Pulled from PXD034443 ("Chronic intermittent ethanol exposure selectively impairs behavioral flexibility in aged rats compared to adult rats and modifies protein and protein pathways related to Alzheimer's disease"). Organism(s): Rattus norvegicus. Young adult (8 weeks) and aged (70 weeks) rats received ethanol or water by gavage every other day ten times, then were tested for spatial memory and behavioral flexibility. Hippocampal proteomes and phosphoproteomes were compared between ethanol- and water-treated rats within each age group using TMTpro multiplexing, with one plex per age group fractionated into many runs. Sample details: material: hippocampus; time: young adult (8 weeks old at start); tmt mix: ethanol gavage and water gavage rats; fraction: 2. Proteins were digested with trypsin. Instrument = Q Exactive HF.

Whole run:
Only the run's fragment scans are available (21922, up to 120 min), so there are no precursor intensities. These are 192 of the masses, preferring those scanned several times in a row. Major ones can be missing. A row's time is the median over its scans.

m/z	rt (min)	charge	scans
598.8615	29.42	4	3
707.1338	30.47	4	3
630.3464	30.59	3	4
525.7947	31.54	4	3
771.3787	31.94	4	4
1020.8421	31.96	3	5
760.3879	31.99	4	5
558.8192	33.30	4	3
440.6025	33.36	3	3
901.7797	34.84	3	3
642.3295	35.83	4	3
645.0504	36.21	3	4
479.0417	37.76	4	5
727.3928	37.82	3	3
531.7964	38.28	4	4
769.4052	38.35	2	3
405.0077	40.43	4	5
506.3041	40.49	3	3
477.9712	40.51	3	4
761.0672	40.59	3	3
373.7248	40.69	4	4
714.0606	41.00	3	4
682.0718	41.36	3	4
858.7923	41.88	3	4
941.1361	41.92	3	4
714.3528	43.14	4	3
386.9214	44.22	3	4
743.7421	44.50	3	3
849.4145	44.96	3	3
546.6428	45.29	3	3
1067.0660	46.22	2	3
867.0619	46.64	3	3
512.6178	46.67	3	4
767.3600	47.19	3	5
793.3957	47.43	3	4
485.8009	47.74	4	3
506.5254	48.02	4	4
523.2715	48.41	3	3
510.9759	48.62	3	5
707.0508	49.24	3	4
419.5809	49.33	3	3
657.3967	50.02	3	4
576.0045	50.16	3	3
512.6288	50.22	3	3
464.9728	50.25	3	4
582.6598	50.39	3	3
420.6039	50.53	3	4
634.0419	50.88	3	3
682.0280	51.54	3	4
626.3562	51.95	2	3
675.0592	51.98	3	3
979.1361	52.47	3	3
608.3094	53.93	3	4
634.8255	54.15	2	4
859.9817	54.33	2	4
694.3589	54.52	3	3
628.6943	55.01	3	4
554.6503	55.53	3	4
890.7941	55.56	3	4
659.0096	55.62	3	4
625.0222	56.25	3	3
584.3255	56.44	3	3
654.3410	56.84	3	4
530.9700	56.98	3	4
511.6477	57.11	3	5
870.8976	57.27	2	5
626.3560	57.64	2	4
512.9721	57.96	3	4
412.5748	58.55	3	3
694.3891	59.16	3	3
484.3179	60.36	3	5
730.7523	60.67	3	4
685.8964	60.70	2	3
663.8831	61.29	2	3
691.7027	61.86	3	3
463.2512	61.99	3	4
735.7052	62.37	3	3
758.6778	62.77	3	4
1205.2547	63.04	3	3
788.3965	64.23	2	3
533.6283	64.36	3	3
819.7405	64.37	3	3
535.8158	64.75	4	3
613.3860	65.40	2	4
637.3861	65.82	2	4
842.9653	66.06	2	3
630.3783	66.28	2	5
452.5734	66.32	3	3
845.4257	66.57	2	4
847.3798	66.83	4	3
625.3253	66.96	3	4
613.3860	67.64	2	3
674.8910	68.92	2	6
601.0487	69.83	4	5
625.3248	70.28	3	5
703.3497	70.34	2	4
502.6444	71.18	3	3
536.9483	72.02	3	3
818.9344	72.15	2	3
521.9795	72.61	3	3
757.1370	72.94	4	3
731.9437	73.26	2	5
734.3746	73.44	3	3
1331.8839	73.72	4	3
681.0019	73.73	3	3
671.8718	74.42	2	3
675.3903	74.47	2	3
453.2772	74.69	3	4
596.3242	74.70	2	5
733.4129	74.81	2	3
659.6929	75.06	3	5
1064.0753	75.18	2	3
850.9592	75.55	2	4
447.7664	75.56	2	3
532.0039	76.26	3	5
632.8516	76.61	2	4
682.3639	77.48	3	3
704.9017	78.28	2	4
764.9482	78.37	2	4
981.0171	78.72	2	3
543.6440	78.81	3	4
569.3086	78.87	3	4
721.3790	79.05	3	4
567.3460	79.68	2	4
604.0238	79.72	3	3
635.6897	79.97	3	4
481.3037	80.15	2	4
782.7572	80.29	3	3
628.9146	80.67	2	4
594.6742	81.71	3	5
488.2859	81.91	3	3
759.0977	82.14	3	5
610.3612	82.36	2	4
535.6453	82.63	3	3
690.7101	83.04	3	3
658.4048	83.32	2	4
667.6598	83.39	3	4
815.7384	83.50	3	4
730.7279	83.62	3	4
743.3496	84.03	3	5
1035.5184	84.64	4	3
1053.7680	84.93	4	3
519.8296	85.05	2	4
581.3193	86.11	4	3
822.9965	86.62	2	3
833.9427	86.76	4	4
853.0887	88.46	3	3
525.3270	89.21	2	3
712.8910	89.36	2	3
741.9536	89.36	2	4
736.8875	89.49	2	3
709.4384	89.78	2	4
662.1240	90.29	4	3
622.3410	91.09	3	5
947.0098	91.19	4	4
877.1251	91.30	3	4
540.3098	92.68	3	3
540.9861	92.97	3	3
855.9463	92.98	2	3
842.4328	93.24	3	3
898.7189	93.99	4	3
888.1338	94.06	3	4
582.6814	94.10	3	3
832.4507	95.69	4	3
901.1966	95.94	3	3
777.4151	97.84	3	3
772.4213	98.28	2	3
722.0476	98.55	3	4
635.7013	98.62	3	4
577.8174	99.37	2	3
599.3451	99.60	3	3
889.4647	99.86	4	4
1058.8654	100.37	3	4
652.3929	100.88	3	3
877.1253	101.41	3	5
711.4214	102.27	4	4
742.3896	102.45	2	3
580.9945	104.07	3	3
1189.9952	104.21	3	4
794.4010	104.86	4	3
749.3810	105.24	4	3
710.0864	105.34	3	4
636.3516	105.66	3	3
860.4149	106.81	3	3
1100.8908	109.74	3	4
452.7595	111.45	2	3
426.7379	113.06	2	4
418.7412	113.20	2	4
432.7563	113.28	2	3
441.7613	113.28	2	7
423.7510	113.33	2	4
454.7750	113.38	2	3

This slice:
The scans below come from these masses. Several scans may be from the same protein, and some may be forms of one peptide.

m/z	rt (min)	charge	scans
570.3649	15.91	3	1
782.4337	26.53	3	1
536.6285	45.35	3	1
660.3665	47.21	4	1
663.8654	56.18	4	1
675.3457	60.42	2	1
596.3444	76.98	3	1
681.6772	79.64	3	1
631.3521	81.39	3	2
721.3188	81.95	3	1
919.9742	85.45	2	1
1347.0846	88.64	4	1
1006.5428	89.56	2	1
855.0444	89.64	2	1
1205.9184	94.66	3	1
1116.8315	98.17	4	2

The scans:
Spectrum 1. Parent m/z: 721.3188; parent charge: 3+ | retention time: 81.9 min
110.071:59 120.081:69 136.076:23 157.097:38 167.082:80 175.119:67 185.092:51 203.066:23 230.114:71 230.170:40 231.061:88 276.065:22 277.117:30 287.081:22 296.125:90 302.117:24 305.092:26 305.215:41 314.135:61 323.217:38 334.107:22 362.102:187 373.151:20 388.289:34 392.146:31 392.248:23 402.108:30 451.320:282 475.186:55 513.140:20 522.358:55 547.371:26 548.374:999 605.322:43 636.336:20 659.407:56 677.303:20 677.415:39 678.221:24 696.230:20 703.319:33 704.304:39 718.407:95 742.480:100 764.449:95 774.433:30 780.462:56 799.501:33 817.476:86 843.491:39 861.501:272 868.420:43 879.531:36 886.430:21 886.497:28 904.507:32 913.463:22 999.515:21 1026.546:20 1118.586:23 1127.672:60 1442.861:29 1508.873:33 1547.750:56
Leading candidate: DDMIFEDC[+57.0215]GSMPSEPK[+304.2071] [confident, 99%]
Source protein: Sodium/potassium-transporting ATPase subunit beta-1 (Atp1b1, P07340)
Annotation:
ion	m/z
y1+	451.320
y2+	548.374
y3+	677.415
y4+	764.449
y5+	861.501
b2+	231.061
b3+	362.102
b4+	475.186
y3-H2O+	659.407
y5-H2O+	843.491
y8-H2O+	1118.586
a2+	203.066
a3+	334.107
internal PS-CO	157.097
internal PS-H2O	167.082
internal PS	185.092
internal DC[+57.0215]	276.065
internal FE	277.117
internal C[+57.0215]GS-H2O	287.081
internal PSE-H2O	296.125
internal C[+57.0215]GS	305.092
internal PSE	314.135
internal GSMP	373.151
internal FED	392.146
Imm-F	120.081
whole tag	305.215

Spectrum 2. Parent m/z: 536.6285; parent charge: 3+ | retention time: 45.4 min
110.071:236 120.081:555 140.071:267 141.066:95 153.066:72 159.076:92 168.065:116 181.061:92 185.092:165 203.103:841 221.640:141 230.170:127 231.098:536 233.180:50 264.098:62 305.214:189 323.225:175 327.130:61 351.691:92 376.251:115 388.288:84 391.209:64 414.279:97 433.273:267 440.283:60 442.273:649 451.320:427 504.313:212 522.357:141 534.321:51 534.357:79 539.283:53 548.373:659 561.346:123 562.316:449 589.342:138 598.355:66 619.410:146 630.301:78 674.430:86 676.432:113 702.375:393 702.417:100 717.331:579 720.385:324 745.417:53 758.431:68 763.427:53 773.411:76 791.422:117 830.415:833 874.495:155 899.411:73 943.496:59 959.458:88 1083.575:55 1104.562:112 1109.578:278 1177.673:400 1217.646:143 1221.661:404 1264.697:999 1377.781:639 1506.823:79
Leading candidate: TEISFRPNDPK[+304.2071] [confident, 99%]
Source protein: Sodium/potassium-transporting ATPase subunit beta-1 (Atp1b1, P07340)
Annotation:
ion	m/z
y1+	451.320
y2+	548.373
y5+	874.495
y7+	1177.673
y7++	589.342
y8+	1264.697
y9+	1377.781
y10+	1506.823
b2+	231.098
a2+	203.103
internal PND	327.130
internal SFR	391.209
Imm-F	120.081
whole tag	305.214

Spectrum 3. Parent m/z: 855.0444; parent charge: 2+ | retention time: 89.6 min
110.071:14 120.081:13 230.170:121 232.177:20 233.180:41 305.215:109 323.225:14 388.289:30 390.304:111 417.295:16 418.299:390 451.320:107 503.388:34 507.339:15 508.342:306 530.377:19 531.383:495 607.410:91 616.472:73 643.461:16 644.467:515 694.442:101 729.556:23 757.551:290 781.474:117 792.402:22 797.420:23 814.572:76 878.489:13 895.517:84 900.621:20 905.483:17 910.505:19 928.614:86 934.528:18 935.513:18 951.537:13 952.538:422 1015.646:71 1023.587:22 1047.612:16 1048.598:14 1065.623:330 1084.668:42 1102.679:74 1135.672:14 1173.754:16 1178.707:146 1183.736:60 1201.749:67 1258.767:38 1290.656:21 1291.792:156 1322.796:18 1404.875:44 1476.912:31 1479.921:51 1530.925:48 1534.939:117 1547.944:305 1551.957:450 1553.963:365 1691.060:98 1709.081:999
Leading candidate: [+304.2071]-LLIIGNSSVGK[+304.2071] [possible, 60%]; [+304.2071]-ILIIGNSSVGK[+304.2071] [unlikely, 30%]; [+304.2071]-LLLIGNSSVGK[+304.2071] [unlikely, 5%]
Source protein: Ras-related protein Rab-3A (Rab3a, P63012) (or a close relative)
Annotation (best match):
ion	m/z
y1+	451.320
y2+	508.342
y3+	607.410
y4+	694.442
y5+	781.474
y6+	895.517
y7+	952.538
y8+	1065.623
y9+	1178.707
y10+	1291.792
b1+	418.299
b2+	531.383
b3+	644.467
b4+	757.551
b5+	814.572
b6+	928.614
b7+	1015.646
b8+	1102.679
b9+	1201.749
b10+	1258.767
y6-NH3+	878.489
y7-H2O+	934.528
y7-NH3+	935.513
y8-H2O+	1047.612
y8-NH3+	1048.598
b8-H2O+	1084.668
b9-H2O+	1183.736
a1+	390.304
a2+	503.388
a3+	616.472
a4+	729.556
a6+	900.621
a9+	1173.754
parent+	1709.081
whole tag	305.215

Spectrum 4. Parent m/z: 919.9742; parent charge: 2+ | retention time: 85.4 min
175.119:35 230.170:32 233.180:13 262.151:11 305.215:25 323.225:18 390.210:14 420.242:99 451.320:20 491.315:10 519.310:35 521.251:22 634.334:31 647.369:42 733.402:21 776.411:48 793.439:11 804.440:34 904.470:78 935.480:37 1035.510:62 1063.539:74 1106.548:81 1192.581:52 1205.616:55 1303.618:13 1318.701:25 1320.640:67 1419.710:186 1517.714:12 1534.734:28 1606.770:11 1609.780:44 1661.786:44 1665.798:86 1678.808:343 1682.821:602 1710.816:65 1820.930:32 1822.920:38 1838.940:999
Leading candidate: [+304.2071]-DVQEQMAVLMQSR [confident, 99%]
Source protein: Rab GTPase-binding effector protein 1 (Rabep1, O35550)
Annotation:
ion	m/z
y1+	175.119
y2+	262.151
y3+	390.210
y4+	521.251
y5+	634.334
y6+	733.402
y7+	804.440
y8+	935.480
y9+	1063.539
y10+	1192.581
y11+	1320.640
y12+	1419.710
b1+	420.242
b2+	519.310
b3+	647.369
b4+	776.411
b5+	904.470
b6+	1035.510
b7+	1106.548
b8+	1205.616
b9+	1318.701
y11-NH3+	1303.618
a2+	491.315
parent+	1838.940
whole tag	305.215

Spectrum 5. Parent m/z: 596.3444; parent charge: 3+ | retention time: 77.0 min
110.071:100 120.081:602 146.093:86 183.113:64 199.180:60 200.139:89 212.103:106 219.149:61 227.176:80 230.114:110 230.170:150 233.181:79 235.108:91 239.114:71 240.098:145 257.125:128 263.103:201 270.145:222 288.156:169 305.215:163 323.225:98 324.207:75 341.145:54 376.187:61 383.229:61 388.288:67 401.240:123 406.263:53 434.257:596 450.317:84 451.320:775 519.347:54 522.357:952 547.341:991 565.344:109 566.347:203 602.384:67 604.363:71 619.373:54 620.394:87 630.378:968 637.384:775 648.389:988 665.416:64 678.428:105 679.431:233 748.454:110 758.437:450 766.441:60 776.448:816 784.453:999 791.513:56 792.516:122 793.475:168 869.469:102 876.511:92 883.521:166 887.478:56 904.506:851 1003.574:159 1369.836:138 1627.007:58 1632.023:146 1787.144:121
Leading candidate: [+304.2071]-ELTQQVFDAK[+304.2071] [confident, 99%]
Source protein: Tubulin beta-5 chain (Tubb5, P69897)
Annotation:
ion	m/z
y1+	451.320
y2+	522.357
y3+	637.384
y4+	784.453
y5+	883.521
b1+	434.257
b2+	547.341
b3+	648.389
b4+	776.448
b5+	904.506
b6+	1003.574
y3-H2O+	619.373
y4-H2O+	766.441
b3-H2O+	630.378
b4-H2O+	758.437
b5-NH3+	887.478
a1+	406.263
a2+	519.347
a3+	620.394
a4+	748.454
a5+	876.511
internal TQ-H2O	212.103
internal TQ	230.114
internal FD-CO	235.108
internal QQ	257.125
internal FD	263.103
Imm-F	120.081
whole tag	305.215

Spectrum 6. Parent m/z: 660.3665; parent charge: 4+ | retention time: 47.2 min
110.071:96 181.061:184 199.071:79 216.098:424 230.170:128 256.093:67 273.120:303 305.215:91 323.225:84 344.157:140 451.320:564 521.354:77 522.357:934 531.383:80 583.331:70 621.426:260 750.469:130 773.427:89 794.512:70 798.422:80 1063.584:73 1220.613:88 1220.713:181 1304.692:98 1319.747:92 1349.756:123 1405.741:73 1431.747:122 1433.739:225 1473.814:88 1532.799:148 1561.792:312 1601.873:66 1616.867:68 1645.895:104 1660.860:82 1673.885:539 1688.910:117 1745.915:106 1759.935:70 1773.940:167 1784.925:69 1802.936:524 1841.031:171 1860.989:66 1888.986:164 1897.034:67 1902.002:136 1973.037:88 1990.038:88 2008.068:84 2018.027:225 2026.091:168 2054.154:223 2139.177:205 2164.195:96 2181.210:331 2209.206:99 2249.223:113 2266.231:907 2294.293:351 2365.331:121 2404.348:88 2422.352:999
Leading candidate: [+304.2071]-SQGAIQGRPPYAASAEEVAK[+304.2071] [probable, 90%]
Source protein: Family with sequence similarity 120 member A (Fam120a, D4AB03)
Annotation:
ion	m/z
y1+	451.320
y2+	522.357
y3+	621.426
y4+	750.469
b13+	1601.873
b14+	1688.910
b15+	1759.935
b16+	1888.986
b17+	2018.027
y15-NH3+	1860.989
a17+	1990.038
whole tag	305.215

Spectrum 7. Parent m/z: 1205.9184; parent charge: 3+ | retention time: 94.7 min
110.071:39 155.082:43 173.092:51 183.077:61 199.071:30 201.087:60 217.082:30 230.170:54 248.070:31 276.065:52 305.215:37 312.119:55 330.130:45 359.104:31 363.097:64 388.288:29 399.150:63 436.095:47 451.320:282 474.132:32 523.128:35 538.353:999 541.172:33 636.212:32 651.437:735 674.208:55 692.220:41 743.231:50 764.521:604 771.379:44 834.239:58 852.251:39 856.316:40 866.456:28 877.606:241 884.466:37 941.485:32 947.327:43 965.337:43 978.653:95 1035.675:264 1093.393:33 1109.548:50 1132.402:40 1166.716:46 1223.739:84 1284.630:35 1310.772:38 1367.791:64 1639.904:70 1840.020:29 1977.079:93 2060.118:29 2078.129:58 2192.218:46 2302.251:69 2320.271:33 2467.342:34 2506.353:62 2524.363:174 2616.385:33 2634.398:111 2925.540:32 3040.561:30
Leading candidate: EAESC[+57.0215]DC[+57.0215]LQGFQLTHSLGGGTGSGMGTLLISK[+304.2071] [confident, 99%]
Source protein: Tubulin beta-5 chain (Tubb5, P69897) (or a close relative)
Annotation:
ion	m/z
y1+	451.320
y2+	538.353
y3+	651.437
y4+	764.521
y5+	877.606
y6+	978.653
y7+	1035.675
y8+	1166.716
y9+	1223.739
y10+	1310.772
y11+	1367.791
y15+	1639.904
y17+	1840.020
y18+	1977.079
y19+	2078.129
b2+	201.087
b3+	330.130
b6+	692.220
b7+	852.251
b8+	965.337
b9+	1093.393
y19-H2O+	2060.118
y21-NH3+	2302.251
y23-NH3+	2506.353
y24-NH3+	2634.398
b2-H2O+	183.077
b3-H2O+	312.119
b4-H2O+	399.150
b6-H2O+	674.208
b7-H2O+	834.239
b8-H2O+	947.327
b10-H2O+	1132.402
a2+	173.092
internal ES-H2O	199.071
internal ES	217.082
internal SC[+57.0215]	248.070
internal C[+57.0215]D	276.065
internal SC[+57.0215]D	363.097
internal C[+57.0215]DC[+57.0215]	436.095
internal SC[+57.0215]DC[+57.0215]	523.128
Imm-H	110.071
whole tag	305.215

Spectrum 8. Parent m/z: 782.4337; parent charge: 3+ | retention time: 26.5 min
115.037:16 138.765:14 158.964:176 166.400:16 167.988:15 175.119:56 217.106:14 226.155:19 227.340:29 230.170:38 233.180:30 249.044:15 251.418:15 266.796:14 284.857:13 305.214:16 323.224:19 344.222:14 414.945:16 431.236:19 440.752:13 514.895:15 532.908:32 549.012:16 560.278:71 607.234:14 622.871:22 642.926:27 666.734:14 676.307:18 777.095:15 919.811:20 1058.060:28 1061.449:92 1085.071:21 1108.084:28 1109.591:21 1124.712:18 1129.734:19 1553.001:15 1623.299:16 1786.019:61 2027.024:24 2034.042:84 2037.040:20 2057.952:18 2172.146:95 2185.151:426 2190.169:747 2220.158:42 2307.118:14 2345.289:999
Leading candidate: [+304.2071]-K[+304.2071]K[+304.2071]DQEEDEQQR [probable, 90%]
Source protein: Rab GTPase-binding effector protein 1 (Rabep1, O35550)
Annotation:
ion	m/z
y1+	175.119
y3+	431.236
y4+	560.278
y8+	1061.449
b3++	642.926
b7+	1786.019
parent+	2345.289
whole tag	305.214

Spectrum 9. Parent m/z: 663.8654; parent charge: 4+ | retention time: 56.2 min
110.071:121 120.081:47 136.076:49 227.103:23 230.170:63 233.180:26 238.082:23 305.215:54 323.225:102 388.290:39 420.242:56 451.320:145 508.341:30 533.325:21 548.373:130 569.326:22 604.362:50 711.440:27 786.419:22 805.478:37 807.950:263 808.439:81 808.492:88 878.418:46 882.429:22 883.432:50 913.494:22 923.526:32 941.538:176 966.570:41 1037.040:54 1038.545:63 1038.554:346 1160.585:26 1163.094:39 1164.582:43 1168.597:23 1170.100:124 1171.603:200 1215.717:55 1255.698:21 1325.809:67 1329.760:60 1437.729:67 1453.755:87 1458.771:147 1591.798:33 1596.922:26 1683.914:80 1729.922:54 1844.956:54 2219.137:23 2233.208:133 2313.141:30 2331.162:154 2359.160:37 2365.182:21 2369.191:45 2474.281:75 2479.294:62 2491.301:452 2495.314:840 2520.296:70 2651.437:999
Leading candidate: [+304.2071]-DLAYRDGVENPGPRPPYK[+304.2071] [confident, 98%]
Source protein: Brain-enriched guanylate kinase-associated protein (Begain, O88881)
Annotation:
ion	m/z
y1+	451.320
y3+	711.440
y4+	808.492
y8+	1215.717
y9+	1329.760
y12++	807.950
y13+	1729.922
y17+	2233.208
b1+	420.242
b2+	533.325
b3+	604.362
b5+	923.526
b6+	1038.554
b10+	1437.729
b12+	1591.798
b14+	1844.956
Imm-Y	136.076
whole tag	305.215

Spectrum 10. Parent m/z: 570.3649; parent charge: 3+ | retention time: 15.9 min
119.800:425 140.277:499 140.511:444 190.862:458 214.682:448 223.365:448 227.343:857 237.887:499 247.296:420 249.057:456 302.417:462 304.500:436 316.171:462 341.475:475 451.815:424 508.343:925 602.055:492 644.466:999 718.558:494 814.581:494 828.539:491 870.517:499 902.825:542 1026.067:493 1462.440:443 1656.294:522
Leading candidate: [+304.2071]-LLIIGNSSVGK[+304.2071] [possible, 55%]; [+304.2071]-ILIIGNSSVGK[+304.2071] [unlikely, 25%]; [+304.2071]-LLLIGNSSVGK[+304.2071] [unlikely, 5%]
Source protein: Ras-related protein Rab-3A (Rab3a, P63012) (or a close relative)
Annotation (best match):
ion	m/z
y2+	508.343
b3+	644.466
b5+	814.581

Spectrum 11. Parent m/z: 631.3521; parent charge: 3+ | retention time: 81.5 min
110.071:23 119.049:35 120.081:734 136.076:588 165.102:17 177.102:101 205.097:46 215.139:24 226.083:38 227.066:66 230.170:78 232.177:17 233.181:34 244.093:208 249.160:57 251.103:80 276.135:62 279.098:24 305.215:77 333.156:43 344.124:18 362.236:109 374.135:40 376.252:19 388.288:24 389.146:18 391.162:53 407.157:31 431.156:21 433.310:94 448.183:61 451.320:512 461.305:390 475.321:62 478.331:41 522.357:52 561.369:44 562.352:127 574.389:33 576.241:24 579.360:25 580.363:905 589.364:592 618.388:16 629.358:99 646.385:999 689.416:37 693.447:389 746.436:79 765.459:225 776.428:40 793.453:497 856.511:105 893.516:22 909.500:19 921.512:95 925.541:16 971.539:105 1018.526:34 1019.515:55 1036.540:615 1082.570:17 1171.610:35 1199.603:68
Leading candidate: [+304.2071]-GVQGFQDYIEK[+304.2071] [confident, 99%]
Source protein: Family with sequence similarity 120 member A (Fam120a, D4AB03)
Annotation:
ion	m/z
y1+	451.320
y2+	580.363
y3+	693.447
y4+	856.511
y5+	971.539
b1+	362.236
b2+	461.305
b3+	589.364
b4+	646.385
b5+	793.453
b6+	921.512
b7+	1036.540
b8+	1199.603
y2-H2O+	562.352
y6-NH3+	1082.570
b4-NH3+	629.358
b5-NH3+	776.428
b7-H2O+	1018.526
b7-NH3+	1019.515
a2+	433.310
a3+	561.369
a4+	618.388
a5+	765.459
a6+	893.516
a8+	1171.610
internal GF-CO	177.102
internal GF	205.097
internal QD	244.093
internal DY-CO	251.103
internal FQ	276.135
internal DY	279.098
internal QGF	333.156
internal FQD	391.162
internal QDY	407.157
internal GFQD	448.183
Imm-F	120.081
Imm-Y	136.076
whole tag	305.215

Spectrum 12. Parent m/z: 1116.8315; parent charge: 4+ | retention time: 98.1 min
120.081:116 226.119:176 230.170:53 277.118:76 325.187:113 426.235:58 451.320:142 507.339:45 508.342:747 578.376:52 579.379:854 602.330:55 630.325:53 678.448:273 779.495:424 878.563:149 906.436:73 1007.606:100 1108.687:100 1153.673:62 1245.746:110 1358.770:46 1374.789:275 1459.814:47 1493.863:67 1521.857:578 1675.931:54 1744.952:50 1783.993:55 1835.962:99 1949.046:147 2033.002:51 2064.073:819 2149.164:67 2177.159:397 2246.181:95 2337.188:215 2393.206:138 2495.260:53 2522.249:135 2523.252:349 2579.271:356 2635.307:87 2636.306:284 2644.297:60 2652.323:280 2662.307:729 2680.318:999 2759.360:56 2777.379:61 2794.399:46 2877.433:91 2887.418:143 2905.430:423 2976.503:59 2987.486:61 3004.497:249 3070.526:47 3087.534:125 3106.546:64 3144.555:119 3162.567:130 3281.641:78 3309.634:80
Leading candidate: [+304.2071]-EK[+304.2071]LEHEFPGC[+57.0215]LDIC[+57.0215]GEGTPQVTGFFEVTVAGK[+304.2071] [confident, 99%]
Source protein: Selenoprotein W (Selenow, P63301)
Annotation:
ion	m/z
y1+	451.320
y2+	508.342
y3+	579.379
y4+	678.448
y5+	779.495
y6+	878.563
y7+	1007.606
y10+	1358.770
y11+	1459.814
y14+	1783.993
b4+	1108.687
b5+	1245.746
b6+	1374.789
b7+	1521.857
b9+	1675.931
b10+	1835.962
b11+	1949.046
b12+	2064.073
b13+	2177.159
b14+	2337.188
b16+	2523.252
b22+	3106.546
b21-H2O+	2987.486
a7+	1493.863
a13+	2149.164
a16+	2495.260
internal PQ	226.119
internal EF	277.118
internal PQV	325.187
internal TPQV	426.235
internal PQVTGF	630.325
Imm-F	120.081

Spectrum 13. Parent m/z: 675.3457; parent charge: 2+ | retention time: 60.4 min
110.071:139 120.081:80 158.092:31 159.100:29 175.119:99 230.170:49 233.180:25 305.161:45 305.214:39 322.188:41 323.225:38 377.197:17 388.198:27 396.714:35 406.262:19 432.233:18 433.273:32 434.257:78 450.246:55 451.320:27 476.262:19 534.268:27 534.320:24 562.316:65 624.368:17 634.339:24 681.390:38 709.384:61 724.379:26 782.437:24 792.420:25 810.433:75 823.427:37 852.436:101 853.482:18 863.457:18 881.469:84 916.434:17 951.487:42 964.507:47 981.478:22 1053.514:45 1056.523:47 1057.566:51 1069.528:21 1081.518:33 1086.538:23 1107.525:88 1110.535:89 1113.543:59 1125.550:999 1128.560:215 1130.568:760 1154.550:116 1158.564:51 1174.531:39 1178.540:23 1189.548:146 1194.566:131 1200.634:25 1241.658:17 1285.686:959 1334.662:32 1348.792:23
Leading candidate: [+304.2071]-EQFTAM[+15.9949]FR [probable, 90%]
Source protein: Tubulin beta-5 chain (Tubb5, P69897) (or a close relative)
Annotation:
ion	m/z
y1+	175.119
y2+	322.188
y7+	916.434
b1+	434.257
b2+	562.316
b3+	709.384
b4+	810.433
b5+	881.469
y1-NH3+	158.092
y2-NH3+	305.161
y4-CH4SO+	476.262
y6-CH4SO+	724.379
y7-CH4SO+	852.436
b4-H2O+	792.420
b5-H2O+	863.457
b6-CH4SO+	964.507
a1+	406.262
a2+	534.320
a3+	681.390
a4+	782.437
Imm-F	120.081
whole tag	305.214

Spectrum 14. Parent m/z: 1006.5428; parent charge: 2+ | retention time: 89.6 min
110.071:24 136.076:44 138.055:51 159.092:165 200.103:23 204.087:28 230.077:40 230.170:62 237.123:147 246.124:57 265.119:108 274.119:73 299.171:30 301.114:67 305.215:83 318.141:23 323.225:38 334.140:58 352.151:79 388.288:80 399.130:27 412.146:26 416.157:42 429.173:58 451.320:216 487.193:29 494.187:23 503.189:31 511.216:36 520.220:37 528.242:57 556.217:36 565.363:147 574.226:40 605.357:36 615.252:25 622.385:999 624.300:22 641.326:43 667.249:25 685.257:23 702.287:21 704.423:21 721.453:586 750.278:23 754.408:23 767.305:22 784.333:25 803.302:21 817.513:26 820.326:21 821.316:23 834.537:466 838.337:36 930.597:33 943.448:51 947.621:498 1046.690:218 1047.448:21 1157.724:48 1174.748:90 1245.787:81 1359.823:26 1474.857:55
Leading candidate: TYSWDNAQVLLVGNK[+304.2071] [likely, 70%]; TYSWDNAQVILVGNK[+304.2071] [unlikely, 30%]
Source protein: Ras-related protein Rab-3A (Rab3a, P63012) (or a close relative)
Annotation (best match):
ion	m/z
y1+	451.320
y2+	565.363
y3+	622.385
y4+	721.453
y5+	834.537
y6+	947.621
y7+	1046.690
y8+	1174.748
y9+	1245.787
y10+	1359.823
y11+	1474.857
b2+	265.119
b3+	352.151
b6+	767.305
b7+	838.337
y3-NH3+	605.357
y4-NH3+	704.423
y5-NH3+	817.513
y6-NH3+	930.597
y8-NH3+	1157.724
b3-H2O+	334.140
b4-H2O+	520.220
b6-NH3+	750.278
b7-H2O+	820.326
b7-NH3+	821.316
b9-H2O+	1047.448
a2+	237.123
internal AQ	200.103
internal DN	230.077
internal SW-CO	246.124
internal SW	274.119
internal AQV	299.171
internal DNA	301.114
internal WDN	416.157
internal DNAQ	429.173
internal WDNA	487.193
internal SWDN	503.189
Imm-Y	136.076
Imm-W	159.092
whole tag	305.215

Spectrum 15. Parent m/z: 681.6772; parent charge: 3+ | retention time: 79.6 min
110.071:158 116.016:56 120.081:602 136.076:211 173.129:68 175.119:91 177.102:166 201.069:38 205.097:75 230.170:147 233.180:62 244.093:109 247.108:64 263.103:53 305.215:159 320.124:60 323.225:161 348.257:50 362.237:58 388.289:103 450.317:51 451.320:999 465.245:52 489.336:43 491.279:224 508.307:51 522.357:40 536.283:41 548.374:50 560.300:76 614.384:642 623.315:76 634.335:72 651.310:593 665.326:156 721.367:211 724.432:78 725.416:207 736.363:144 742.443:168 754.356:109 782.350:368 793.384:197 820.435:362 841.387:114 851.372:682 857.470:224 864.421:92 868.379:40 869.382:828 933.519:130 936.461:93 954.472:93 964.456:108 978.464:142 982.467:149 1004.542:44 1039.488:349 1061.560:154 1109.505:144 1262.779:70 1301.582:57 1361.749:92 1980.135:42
Leading candidate: [+304.2071]-GEC[+57.0215]MSIGFDQYK[+304.2071] [confident, 99%]
Source protein: Prostaglandin G/H synthase 2 (Ptgs2, P35355)
Annotation:
ion	m/z
y1+	451.320
y2+	614.384
y3+	742.443
y4+	857.470
y5+	1004.542
y6+	1061.560
b1+	362.237
b2+	491.279
b3+	651.310
b4+	782.350
b5+	869.382
b6+	982.467
b7+	1039.488
b9+	1301.582
y3-H2O+	724.432
y3-NH3+	725.416
b5-H2O+	851.372
b6-H2O+	964.456
a3+	623.315
a4+	754.356
a5+	841.387
a6+	954.472
internal GF-CO	177.102
internal GF	205.097
internal DQ	244.093
internal FD	263.103
internal GFD	320.124
Imm-F	120.081
Imm-Y	136.076
whole tag	305.215

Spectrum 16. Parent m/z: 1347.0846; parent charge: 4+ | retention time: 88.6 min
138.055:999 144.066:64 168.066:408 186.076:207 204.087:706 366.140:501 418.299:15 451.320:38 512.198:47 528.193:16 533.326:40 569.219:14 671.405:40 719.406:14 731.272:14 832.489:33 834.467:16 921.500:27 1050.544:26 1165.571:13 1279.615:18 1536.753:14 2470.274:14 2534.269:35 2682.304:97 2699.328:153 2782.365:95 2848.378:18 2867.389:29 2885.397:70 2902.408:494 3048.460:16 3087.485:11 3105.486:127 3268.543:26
Leading candidate: [+304.2071]-LDWLGNC[+57.0215]SGLNDESYGYK[+304.2071], glycosylated (about 2686 Da of glycan, composition uncertain) [probable, 90%]
Source protein: Sodium/potassium-transporting ATPase subunit beta-1 (Atp1b1, P07340)
Annotation:
ion	m/z
y1+	451.320
y3+	671.405
y4+	834.467
y5+	921.500
y6+	1050.544
y7+	1165.571
y8+	1279.615
y11+	1536.753
b1+	418.299
b2+	533.326
b3+	719.406
b4+	832.489
HexNAc fragment	138.055
HexNAc fragment	144.066
HexNAc-2H2O	168.066
HexNAc-H2O	186.076
HexNAc	204.087
HexHexNAc	366.140
HexHexNAcFuc	512.198
Hex2HexNAc	528.193
Y0+	2699.328
Y1+	2902.408
Y1+Fuc+	3048.460
Y2+	3105.486

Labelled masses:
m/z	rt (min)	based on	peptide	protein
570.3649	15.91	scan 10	[+304.2071]-LLIIGNSSVGK[+304.2071] (I or L uncertain)	Rab3a (or a close relative)
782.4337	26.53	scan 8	[+304.2071]-K[+304.2071]K[+304.2071]DQEEDEQQR	Rabep1
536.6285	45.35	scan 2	TEISFRPNDPK[+304.2071]	Atp1b1
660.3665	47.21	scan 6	[+304.2071]-SQGAIQGRPPYAASAEEVAK[+304.2071]	Fam120a
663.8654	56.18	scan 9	[+304.2071]-DLAYRDGVENPGPRPPYK[+304.2071]	Begain
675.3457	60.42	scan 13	[+304.2071]-EQFTAM[+15.9949]FR	Tubb5 (or a close relative)
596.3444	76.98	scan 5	[+304.2071]-ELTQQVFDAK[+304.2071]	Tubb5
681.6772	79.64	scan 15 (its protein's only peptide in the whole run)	[+304.2071]-GEC[+57.0215]MSIGFDQYK[+304.2071]	Ptgs2 (rests on one peptide)
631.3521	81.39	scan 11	[+304.2071]-GVQGFQDYIEK[+304.2071]	Fam120a
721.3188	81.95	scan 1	DDMIFEDC[+57.0215]GSMPSEPK[+304.2071]	Atp1b1
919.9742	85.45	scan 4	[+304.2071]-DVQEQMAVLMQSR	Rabep1
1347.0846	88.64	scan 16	[+304.2071]-LDWLGNC[+57.0215]SGLNDESYGYK[+304.2071] plus an N-glycan near 2686 Da; its composition is open	Atp1b1
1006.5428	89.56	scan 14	TYSWDNAQVLLVGNK[+304.2071] (I or L uncertain)	Rab3a (or a close relative)
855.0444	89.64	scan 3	[+304.2071]-LLIIGNSSVGK[+304.2071] (I or L uncertain)	Rab3a (or a close relative)
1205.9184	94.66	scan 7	EAESC[+57.0215]DC[+57.0215]LQGFQLTHSLGGGTGSGMGTLLISK[+304.2071]	Tubb5 (or a close relative)
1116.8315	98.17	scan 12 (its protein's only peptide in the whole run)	[+304.2071]-EK[+304.2071]LEHEFPGC[+57.0215]LDIC[+57.0215]GEGTPQVTGFFEVTVAGK[+304.2071]	Selenow (rests on one peptide)

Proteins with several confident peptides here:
- Scans 1, 2 and 16: 3 peptides of Sodium/potassium-transporting ATPase subunit beta-1 (Atp1b1, P07340). These scans cover residues 86-96, 119-134 and 153-170 of its 304 residues.
- Scans 3, 10 and 14: 2 peptides of Ras-related protein Rab-3A (Rab3a, P63012). These scans cover residues 25-35 and 122-136 of its 220 residues. Each could also come from a close relative.
- Scans 4 and 8: 2 peptides of Rab GTPase-binding effector protein 1 (Rabep1, O35550). These scans cover residues 318-328 and 623-635 of its 862 residues.
- Scans 5, 7 and 13: 3 peptides of Tubulin beta-5 chain (Tubb5, P69897). These scans cover residues 123-154, 288-297 and 383-390 of its 444 residues. 2 of the peptides could also come from a close relative.
- Scans 6 and 11: 2 peptides of Family with sequence similarity 120 member A (Fam120a, D4AB03). These scans cover residues 2-12 and 1008-1027 of its 1116 residues.